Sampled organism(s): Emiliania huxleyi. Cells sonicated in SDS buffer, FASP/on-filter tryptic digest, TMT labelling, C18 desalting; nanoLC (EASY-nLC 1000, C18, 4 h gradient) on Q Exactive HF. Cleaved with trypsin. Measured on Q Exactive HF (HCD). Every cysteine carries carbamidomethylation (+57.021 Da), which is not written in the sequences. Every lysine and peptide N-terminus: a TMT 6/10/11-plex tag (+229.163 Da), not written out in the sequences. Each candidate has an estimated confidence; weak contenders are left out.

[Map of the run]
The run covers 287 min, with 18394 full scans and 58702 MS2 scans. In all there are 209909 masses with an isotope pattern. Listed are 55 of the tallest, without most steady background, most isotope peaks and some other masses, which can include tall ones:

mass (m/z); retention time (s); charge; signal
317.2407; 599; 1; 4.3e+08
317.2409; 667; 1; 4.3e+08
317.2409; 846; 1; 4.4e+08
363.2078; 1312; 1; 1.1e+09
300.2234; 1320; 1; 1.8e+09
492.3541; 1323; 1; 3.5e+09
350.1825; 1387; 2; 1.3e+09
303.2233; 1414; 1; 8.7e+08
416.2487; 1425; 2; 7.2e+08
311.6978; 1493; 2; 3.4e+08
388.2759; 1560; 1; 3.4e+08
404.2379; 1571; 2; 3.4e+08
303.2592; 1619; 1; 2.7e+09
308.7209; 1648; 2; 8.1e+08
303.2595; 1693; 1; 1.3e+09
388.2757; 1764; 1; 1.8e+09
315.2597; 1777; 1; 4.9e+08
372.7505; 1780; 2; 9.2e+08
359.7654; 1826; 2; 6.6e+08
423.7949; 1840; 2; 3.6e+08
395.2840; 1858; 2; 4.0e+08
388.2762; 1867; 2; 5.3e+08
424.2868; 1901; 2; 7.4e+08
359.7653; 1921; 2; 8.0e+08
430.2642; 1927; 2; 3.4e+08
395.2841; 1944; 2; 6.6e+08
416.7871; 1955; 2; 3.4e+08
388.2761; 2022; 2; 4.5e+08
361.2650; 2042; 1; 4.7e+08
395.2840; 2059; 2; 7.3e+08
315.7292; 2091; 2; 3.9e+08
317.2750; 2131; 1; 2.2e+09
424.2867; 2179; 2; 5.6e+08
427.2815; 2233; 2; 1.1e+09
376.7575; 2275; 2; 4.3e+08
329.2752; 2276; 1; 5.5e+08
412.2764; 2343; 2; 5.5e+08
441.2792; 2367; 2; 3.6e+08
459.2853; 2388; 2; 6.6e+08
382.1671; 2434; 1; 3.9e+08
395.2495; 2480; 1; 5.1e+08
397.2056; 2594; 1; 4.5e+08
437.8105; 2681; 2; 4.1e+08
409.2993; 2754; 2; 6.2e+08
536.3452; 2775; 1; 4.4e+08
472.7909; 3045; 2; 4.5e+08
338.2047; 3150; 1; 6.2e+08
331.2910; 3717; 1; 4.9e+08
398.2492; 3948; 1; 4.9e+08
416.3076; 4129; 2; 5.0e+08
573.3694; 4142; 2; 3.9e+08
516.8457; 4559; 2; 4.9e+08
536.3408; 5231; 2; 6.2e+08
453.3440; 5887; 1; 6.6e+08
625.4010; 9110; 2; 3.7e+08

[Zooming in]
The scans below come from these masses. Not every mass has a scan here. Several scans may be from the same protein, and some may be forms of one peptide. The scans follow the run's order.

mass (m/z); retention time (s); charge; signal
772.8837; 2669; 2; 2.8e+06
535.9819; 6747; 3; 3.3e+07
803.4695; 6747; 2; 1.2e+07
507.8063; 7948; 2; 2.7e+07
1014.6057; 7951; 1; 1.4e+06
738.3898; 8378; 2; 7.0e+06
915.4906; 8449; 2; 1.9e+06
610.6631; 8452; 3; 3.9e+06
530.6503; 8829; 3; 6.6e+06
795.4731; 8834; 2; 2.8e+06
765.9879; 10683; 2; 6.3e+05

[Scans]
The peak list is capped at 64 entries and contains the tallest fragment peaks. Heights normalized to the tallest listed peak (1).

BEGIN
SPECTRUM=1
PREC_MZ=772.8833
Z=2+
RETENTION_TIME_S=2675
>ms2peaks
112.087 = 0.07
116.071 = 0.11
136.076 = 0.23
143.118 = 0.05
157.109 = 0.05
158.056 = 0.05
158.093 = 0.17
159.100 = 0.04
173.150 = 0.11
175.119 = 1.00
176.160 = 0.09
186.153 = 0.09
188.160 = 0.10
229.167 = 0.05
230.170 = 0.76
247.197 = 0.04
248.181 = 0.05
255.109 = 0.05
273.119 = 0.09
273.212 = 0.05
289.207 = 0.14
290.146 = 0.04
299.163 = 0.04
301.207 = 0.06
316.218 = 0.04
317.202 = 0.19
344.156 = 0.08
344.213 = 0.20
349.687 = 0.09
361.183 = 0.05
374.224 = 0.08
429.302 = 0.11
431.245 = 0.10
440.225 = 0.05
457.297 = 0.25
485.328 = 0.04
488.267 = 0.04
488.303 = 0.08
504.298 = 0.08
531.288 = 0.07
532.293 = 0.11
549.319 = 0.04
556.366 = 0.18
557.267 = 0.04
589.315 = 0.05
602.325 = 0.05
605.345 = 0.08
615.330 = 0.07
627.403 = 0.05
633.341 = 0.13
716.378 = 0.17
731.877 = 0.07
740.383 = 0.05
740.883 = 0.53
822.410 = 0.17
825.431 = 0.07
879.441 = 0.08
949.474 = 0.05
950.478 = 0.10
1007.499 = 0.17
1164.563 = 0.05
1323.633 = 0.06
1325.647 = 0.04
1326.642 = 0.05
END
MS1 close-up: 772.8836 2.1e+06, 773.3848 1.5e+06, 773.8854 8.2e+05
Sequence: SGGTTM(ox)YAGIADR
Certainty: very high, 99%
Source protein: Actin/actin-like protein alternative (ACT-1, R1FBF9)
Annotation: {"imm R-17": 112.087, "imm Y": 136.076, "y1-18": 157.109, "y1-17": 158.093, "y1": 175.119, "tag ion": 230.170, "y2-17": 273.119, "a1": 289.207, "y2": 290.146, "b1": 317.202, "y3-17": 344.156, "y3": 361.183, "b2": 374.224, "b3": 431.245, "a4": 504.298, "y5": 531.288, "b4": 532.293, "y6": 602.325, "a5": 605.345, "b5-18": 615.330, "b5": 633.341, "b6-64": 716.378, "parent-64^2": 740.883, "b7-64": 879.441, "y9-64": 949.474, "b8-64": 950.478, "b9-64": 1007.499, "y12-64": 1164.563}

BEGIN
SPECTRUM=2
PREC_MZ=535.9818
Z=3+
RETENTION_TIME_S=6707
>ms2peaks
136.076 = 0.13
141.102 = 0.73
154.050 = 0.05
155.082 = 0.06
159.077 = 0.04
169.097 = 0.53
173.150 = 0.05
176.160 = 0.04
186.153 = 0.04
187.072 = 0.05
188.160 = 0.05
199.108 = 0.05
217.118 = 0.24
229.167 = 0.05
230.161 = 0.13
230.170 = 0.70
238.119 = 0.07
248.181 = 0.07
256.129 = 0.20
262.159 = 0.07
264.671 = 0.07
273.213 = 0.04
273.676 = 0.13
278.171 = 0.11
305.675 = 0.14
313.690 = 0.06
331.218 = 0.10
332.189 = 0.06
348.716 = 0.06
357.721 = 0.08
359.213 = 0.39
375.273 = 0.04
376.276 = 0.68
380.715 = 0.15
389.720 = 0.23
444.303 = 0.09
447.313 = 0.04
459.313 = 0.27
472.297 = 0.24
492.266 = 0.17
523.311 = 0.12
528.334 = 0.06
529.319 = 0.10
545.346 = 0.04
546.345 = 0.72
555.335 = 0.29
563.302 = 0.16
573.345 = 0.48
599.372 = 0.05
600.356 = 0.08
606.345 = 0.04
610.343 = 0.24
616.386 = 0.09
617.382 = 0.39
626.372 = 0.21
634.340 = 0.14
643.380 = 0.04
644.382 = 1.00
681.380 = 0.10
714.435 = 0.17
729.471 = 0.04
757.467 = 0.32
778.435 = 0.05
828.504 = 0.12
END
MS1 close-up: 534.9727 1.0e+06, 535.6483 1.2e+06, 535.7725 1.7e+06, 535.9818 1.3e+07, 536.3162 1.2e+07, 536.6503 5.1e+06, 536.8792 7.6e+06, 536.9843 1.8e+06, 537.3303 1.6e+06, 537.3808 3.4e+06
Sequence: EITALAPASM(ox)K
Certainty: very high, 99%
Source protein: Actin/actin-like protein alternative (ACT-1, R1FBF9)
Annotation: {"int AP-28": 141.102, "int AS": 159.077, "int AP": 169.097, "y2-64^2": 230.161, "tag ion": 230.170, "int PAS-18": 238.119, "int PAS": 256.129, "y2^2": 262.159, "y3-64^2": 273.676, "y3^2": 305.675, "a1": 331.218, "y4-18^2": 332.189, "y5-64^2": 357.721, "b1": 359.213, "y1": 376.276, "y5-18^2": 380.715, "y5^2": 389.720, "a2": 444.303, "y2-64": 459.313, "b2": 472.297, "y2": 523.311, "a3": 545.346, "y3-64": 546.345, "b3-18": 555.335, "b3": 573.345, "y3": 610.343, "a4": 616.386, "y4-64": 617.382, "b4-18": 626.372, "b4": 644.382, "y4": 681.380, "y5-64": 714.435, "a5": 729.471, "b5": 757.467, "y5": 778.435, "b6": 828.504}

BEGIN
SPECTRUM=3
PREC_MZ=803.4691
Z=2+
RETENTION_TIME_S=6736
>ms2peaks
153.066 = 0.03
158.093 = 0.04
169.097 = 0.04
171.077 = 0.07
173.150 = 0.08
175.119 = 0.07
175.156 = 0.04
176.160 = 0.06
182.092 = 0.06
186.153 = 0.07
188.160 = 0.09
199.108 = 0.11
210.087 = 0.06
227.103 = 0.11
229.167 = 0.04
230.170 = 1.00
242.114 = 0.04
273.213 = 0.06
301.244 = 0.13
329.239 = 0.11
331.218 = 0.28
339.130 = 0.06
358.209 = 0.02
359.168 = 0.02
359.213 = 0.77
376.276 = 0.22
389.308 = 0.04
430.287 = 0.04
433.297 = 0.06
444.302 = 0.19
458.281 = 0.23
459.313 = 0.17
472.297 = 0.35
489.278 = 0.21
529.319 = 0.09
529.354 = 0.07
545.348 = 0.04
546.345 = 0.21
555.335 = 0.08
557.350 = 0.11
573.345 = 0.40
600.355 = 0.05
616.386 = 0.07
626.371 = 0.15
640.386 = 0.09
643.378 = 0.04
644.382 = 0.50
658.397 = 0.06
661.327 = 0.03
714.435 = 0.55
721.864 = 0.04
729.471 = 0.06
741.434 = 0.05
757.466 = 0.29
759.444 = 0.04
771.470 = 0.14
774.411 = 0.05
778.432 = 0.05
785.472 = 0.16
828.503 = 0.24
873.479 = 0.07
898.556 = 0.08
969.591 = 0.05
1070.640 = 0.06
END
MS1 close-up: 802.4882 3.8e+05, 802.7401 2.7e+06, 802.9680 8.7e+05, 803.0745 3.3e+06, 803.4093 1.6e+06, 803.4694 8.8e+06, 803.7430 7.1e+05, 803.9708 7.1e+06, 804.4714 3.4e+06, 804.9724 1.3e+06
Same neutral mass as scan 2, in a different charge state and at about the same time. Shared peaks include scan 2's b1, b2, b3, b4, b5, b6, y1 and y5.
Sequence: EITALAPASM(ox)K
Certainty: very high, 99%
Source protein: Actin/actin-like protein alternative (ACT-1, R1FBF9)
Annotation: {"int AP": 169.097, "tag ion": 230.170, "a1": 331.218, "b1": 359.213, "y1": 376.276, "a2": 444.302, "y2-64": 459.313, "b2": 472.297, "a3": 545.348, "y3-64": 546.345, "b3-18": 555.335, "b3": 573.345, "a4": 616.386, "b4-18": 626.371, "b4": 644.382, "y5-64": 714.435, "a5": 729.471, "b5": 757.466, "parent-64^2": 771.470, "y5": 778.432, "y6-64": 785.472, "b6": 828.503, "y7-64": 898.556, "y8-64": 969.591, "y9-64": 1070.640}

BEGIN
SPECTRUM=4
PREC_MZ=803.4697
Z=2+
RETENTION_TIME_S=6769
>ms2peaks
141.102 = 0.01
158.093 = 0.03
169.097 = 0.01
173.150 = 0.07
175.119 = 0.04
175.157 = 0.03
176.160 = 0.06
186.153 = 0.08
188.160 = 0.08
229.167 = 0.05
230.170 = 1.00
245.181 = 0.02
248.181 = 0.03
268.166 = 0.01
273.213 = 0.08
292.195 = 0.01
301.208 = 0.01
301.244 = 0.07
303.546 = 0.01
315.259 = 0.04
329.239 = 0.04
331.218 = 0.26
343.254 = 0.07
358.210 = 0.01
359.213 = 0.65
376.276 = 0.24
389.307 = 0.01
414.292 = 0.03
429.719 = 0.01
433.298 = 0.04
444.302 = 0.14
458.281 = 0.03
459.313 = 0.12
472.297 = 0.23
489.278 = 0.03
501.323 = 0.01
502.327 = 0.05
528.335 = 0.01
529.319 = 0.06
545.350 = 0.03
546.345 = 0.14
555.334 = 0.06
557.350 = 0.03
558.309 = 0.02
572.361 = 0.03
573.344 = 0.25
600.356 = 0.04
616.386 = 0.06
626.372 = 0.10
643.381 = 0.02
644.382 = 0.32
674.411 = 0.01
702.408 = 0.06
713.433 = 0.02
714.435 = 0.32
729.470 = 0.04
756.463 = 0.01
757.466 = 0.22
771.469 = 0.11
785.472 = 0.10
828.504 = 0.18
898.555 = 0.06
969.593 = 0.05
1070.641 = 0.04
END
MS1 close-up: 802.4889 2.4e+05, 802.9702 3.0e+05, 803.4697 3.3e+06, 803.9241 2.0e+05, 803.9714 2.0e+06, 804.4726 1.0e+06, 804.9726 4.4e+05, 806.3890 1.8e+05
The same precursor as scan 3. The peaks in common include scan 3's b1, b2, b3, b4, b5, b6 and y1.
Sequence: EITALAPASM(ox)K
Certainty: very high, 99%
Source protein: Actin/actin-like protein alternative (ACT-1, R1FBF9)
Annotation: {"int AP-28": 141.102, "int AP": 169.097, "tag ion": 230.170, "a1": 331.218, "b1": 359.213, "y1": 376.276, "a2": 444.302, "y2-64": 459.313, "b2": 472.297, "a3": 545.350, "y3-64": 546.345, "b3-18": 555.334, "b3": 573.344, "a4": 616.386, "b4-18": 626.372, "b4": 644.382, "y5-64": 714.435, "a5": 729.470, "b5": 757.466, "parent-64^2": 771.469, "y6-64": 785.472, "b6": 828.504, "y7-64": 898.555, "y8-64": 969.593, "y9-64": 1070.641}

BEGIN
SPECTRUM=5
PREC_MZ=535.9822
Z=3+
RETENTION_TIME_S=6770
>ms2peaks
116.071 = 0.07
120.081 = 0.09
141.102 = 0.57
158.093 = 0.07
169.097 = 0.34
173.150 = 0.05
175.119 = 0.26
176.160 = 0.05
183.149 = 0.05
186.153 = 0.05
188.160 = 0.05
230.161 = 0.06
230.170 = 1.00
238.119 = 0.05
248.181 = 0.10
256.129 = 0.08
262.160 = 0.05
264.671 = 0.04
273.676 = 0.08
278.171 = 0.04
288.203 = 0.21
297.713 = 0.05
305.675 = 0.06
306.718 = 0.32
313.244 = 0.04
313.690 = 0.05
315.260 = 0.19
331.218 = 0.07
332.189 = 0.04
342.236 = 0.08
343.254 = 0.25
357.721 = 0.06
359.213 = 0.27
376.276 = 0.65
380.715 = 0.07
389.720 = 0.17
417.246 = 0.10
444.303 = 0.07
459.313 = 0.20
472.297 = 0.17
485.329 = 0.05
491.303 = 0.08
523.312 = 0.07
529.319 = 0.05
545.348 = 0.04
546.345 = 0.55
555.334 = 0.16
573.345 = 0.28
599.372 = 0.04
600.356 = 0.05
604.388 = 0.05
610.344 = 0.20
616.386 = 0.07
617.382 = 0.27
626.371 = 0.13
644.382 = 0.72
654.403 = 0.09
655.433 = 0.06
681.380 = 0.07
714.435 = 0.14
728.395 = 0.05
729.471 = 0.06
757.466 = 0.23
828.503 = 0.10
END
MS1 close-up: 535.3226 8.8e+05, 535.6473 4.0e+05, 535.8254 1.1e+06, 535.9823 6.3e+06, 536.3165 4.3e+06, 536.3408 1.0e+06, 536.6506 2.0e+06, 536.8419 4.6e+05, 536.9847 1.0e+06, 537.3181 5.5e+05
The same neutral mass as scan 4, at another charge and at about the same time. Recurring here: scan 4's b1, b2, b3, b4, b5, b6 and y1.
Sequence: EITALAPASM(ox)K
Certainty: very high, 99%
Source protein: Actin/actin-like protein alternative (ACT-1, R1FBF9)
Annotation: {"y2-64^2": 230.161, "tag ion": 230.170, "int PAS-18": 238.119, "int PAS": 256.129, "y2^2": 262.160, "y3-64^2": 273.676, "y3^2": 305.675, "a1": 331.218, "y4-18^2": 332.189, "y5-64^2": 357.721, "b1": 359.213, "y1": 376.276, "y5-18^2": 380.715, "y5^2": 389.720, "a2": 444.303, "y2-64": 459.313, "b2": 472.297, "y2": 523.312, "a3": 545.348, "y3-64": 546.345, "b3-18": 555.334, "b3": 573.345, "y3": 610.344, "a4": 616.386, "y4-64": 617.382, "b4-18": 626.371, "b4": 644.382, "y4": 681.380, "y5-64": 714.435, "a5": 729.471, "b5": 757.466, "b6": 828.503}

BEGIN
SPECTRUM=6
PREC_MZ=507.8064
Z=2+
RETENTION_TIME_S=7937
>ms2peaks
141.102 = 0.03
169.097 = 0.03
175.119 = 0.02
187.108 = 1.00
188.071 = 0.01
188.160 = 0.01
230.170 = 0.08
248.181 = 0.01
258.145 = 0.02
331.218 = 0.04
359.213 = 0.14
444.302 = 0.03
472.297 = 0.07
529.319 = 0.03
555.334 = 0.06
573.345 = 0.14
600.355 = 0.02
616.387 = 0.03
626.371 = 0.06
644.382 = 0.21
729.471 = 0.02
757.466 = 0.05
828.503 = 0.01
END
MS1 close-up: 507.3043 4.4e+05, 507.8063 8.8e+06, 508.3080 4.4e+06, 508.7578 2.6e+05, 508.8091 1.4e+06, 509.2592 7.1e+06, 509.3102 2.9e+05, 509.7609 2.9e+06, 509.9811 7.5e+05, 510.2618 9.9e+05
Relative to scan 2, the neutral mass is about 591.33 Da lighter. Shared peaks include that scan's b1, b2, b3, b4, b5 and b6. Shifted by that mass: that scan's y5 to 187.108 (y2 here).
Sequence: EITALAPA
Certainty: very high, 99%
Source protein: Actin/actin-like protein alternative (ACT-1, R1FBF9)
Annotation: {"y2-18": 169.097, "y2": 187.108, "tag ion": 230.170, "y3": 258.145, "a1": 331.218, "b1": 359.213, "a2": 444.302, "b2": 472.297, "b3-18": 555.334, "b3": 573.345, "a4": 616.387, "b4-18": 626.371, "b4": 644.382, "a5": 729.471, "b5": 757.466, "b6": 828.503}

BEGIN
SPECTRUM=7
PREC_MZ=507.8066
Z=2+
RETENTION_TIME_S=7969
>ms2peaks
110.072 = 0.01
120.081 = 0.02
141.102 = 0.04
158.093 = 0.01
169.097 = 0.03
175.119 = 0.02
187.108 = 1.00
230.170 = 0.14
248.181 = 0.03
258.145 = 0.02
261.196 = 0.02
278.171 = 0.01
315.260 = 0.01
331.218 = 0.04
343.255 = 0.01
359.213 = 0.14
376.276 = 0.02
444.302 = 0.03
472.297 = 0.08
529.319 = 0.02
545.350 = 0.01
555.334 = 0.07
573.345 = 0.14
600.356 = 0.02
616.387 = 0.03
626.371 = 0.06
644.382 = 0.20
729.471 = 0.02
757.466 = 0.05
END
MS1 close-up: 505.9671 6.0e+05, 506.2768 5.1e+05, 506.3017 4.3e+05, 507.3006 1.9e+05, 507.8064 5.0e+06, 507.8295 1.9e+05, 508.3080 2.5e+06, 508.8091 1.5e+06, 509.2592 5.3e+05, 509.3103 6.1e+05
Same precursor as scan 6. Shared peaks include scan 6's b1, b2, b3, b4, b5, y2 and y3.
Sequence: EITALAPA
Certainty: very high, 99%
Source protein: Actin/actin-like protein alternative (ACT-1, R1FBF9)
Annotation: {"y2-18": 169.097, "y2": 187.108, "tag ion": 230.170, "y3": 258.145, "a1": 331.218, "b1": 359.213, "a2": 444.302, "b2": 472.297, "a3": 545.350, "b3-18": 555.334, "b3": 573.345, "a4": 616.387, "b4-18": 626.371, "b4": 644.382, "a5": 729.471, "b5": 757.466}

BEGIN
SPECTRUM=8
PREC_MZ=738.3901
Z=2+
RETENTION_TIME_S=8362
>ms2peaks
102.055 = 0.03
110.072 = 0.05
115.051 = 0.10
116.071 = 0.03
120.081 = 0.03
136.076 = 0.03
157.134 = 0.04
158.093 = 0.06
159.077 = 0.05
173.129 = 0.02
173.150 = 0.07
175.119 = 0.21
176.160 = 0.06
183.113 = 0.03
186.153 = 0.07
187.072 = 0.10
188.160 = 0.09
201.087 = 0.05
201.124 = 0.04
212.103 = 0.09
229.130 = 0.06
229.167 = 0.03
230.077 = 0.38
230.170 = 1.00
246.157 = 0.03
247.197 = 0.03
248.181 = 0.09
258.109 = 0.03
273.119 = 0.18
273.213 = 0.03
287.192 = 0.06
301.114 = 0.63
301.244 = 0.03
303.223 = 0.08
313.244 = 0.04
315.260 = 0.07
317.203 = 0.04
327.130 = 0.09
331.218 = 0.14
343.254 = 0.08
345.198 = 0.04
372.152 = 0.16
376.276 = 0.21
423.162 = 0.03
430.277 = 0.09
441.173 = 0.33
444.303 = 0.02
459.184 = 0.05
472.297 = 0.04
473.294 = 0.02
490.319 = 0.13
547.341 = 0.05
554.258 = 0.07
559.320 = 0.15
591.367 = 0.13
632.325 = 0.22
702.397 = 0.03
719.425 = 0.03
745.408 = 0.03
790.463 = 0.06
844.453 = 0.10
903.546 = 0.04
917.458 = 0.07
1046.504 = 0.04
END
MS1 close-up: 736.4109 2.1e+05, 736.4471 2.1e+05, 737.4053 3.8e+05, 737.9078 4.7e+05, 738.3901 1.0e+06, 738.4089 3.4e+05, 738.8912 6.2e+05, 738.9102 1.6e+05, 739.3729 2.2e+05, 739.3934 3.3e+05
Sequence: TWDIGDEAIAR
Certainty: very high, 99%
Source protein: Uncharacterized protein (EMIHUDRAFT_365759, R1D3T5)
Annotation: {"imm E": 102.055, "y1-17": 158.093, "y1": 175.119, "y2-17": 229.130, "tag ion": 230.170, "y2": 246.157, "a1": 303.223, "b1": 331.218, "y4": 430.277, "y5": 559.320, "b3": 632.325, "b4": 745.408, "y8": 844.453, "b6": 917.458, "b7": 1046.504}

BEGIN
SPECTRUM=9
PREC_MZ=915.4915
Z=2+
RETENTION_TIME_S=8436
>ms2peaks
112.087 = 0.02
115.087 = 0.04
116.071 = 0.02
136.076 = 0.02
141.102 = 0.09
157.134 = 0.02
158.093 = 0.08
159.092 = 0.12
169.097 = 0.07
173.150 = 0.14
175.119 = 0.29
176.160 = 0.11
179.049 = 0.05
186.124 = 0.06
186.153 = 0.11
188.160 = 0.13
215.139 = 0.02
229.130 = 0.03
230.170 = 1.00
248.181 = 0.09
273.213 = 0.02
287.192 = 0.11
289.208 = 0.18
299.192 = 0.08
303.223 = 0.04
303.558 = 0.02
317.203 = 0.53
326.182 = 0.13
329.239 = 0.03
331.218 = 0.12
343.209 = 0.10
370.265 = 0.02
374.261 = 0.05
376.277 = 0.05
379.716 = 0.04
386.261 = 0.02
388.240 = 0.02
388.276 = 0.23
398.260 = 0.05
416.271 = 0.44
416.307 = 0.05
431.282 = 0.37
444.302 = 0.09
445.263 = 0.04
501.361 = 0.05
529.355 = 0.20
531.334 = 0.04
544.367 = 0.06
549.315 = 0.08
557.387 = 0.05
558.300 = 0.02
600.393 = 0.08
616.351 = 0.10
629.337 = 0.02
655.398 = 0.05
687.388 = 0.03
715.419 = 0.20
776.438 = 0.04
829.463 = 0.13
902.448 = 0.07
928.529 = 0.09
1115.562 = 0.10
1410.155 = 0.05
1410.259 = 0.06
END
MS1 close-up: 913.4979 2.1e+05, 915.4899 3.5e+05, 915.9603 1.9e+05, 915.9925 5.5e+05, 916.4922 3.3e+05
Sequence: SVLADNVWSASQPAR
Certainty: very high, 99%
Source protein: Uncharacterized protein (EMIHUDRAFT_365759, R1D3T5)
Annotation: {"imm R-17": 112.087, "int PA-28": 141.102, "y1-17": 158.093, "imm W": 159.092, "int PA": 169.097, "y1": 175.119, "y2-17": 229.130, "tag ion": 230.170, "a1": 289.208, "b1": 317.203, "y3-17": 326.182, "y3": 343.209, "a2": 388.276, "b2-18": 398.260, "b2": 416.271, "a3": 501.361, "b3": 529.355, "y5": 558.300, "b4": 600.393, "y6": 629.337, "b5": 715.419, "b6": 829.463, "y8": 902.448, "b7": 928.529, "y10": 1115.562}

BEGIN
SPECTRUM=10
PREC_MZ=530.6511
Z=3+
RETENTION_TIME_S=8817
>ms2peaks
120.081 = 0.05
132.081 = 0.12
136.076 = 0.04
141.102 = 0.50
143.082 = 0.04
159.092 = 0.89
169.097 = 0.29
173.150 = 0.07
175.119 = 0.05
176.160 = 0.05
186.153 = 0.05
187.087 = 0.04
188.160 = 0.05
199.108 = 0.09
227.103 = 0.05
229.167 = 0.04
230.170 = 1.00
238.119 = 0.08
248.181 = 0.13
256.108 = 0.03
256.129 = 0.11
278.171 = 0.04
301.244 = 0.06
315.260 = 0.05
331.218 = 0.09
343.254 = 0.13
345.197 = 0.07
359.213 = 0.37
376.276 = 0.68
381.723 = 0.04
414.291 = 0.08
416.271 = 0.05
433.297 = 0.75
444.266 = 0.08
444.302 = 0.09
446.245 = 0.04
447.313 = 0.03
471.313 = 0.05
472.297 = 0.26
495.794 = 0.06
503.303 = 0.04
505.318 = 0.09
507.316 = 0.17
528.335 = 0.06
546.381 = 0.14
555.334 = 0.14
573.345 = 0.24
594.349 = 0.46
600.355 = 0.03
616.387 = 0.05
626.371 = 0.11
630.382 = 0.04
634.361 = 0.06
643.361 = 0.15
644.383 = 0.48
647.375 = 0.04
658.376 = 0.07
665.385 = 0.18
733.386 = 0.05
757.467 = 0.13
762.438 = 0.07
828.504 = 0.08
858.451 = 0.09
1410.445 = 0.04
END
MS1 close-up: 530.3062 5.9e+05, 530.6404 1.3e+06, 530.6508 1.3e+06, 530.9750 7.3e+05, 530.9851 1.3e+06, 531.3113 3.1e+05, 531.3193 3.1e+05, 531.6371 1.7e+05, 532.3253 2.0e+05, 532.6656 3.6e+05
Relative to scan 2, the neutral mass is about 15.99 Da lighter. Recurring here: scan 2's b1, b2, b3, b4, b5, b6 and y1. Shifted by that mass, divided by the ion's charge: that scan's y2 to 507.316, y3 to 594.349, y4 to 665.385, y5 to 762.438, y5^2 to 381.723.
Sequence: EITALAPASMK
Certainty: very high, 99%
Source protein: Actin/actin-like protein alternative (ACT-1, R1FBF9)
Annotation: {"tag ion": 230.170, "int PAS-18": 238.119, "int PAS": 256.129, "a1": 331.218, "b1": 359.213, "y1": 376.276, "y5^2": 381.723, "a2": 444.302, "b2": 472.297, "y2": 507.316, "b3-18": 555.334, "b3": 573.345, "y3": 594.349, "a4": 616.387, "b4-18": 626.371, "b4": 644.383, "y4-18": 647.375, "y4": 665.385, "b5": 757.467, "y5": 762.438, "b6": 828.504}

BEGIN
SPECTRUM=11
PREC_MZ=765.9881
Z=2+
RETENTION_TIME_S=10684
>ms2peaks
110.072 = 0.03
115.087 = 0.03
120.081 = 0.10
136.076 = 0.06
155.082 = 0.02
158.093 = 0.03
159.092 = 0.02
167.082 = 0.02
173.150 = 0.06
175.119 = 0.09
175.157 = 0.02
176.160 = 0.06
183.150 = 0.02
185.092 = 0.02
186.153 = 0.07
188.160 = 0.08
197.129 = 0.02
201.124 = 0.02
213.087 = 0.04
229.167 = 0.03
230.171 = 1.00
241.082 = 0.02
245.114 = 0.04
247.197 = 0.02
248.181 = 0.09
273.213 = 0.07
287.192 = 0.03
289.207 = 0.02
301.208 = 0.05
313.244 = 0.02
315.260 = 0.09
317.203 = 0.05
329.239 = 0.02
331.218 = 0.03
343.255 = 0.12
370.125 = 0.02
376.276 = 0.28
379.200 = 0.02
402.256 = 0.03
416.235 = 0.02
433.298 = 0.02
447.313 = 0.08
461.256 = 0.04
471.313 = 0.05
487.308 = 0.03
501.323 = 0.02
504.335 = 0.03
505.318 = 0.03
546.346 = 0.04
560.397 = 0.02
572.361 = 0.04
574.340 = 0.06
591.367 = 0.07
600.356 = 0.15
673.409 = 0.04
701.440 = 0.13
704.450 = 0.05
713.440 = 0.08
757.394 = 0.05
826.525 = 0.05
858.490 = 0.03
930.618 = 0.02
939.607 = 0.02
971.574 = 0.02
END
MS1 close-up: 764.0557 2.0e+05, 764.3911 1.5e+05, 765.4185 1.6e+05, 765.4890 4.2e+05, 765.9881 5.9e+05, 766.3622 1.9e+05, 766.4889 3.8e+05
Sequence: SSGLVANLLAK
Certainty: high, 95%
Source protein: Extracellular solute-binding protein (EMIHUDRAFT_209523, R1E796)
Annotation: {"tag ion": 230.171, "a1": 289.207, "b1": 317.203, "y1": 376.276, "y2": 447.313, "b3": 461.256, "a4": 546.346, "y3": 560.397, "b4": 574.340, "b5": 673.409, "b7": 858.490, "b8": 971.574}
Likely also present: LQELILSQK [z=2] - b2 471.313, y2 504.335, y3 591.367, b3 600.356, y4 704.450, b4 713.440, b5 826.525, y6 930.618, b6 939.607

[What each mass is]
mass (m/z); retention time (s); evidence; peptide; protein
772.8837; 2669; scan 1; SGGTTM(ox)YAGIADR; ACT-1
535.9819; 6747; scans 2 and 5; EITALAPASM(ox)K; ACT-1
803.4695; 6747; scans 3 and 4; EITALAPASM(ox)K; ACT-1
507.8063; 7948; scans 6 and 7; EITALAPA; ACT-1
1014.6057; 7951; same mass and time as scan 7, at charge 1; EITALAPA; ACT-1
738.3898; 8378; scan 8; TWDIGDEAIAR; Uncharacterized protein (R1D3T5)
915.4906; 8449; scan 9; SVLADNVWSASQPAR; Uncharacterized protein (R1D3T5)
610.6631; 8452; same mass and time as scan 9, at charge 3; SVLADNVWSASQPAR; Uncharacterized protein (R1D3T5)
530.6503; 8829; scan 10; EITALAPASMK; ACT-1
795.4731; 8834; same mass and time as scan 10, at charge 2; EITALAPASMK; ACT-1
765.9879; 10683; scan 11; SSGLVANLLAK; Extracellular solute-binding protein (R1E796)

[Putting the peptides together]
- Scans 1, 2, 3, 4, 5, 6, 7 and 10: 3 peptides of Actin/actin-like protein alternative (ACT-1, R1FBF9). These scans cover residues 301-313 and 317-327 of its 378 residues.
- Scans 8 and 9: 2 peptides of Uncharacterized protein (EMIHUDRAFT_365759, R1D3T5). These scans cover residues 27-41 and 49-59 of its 254 residues.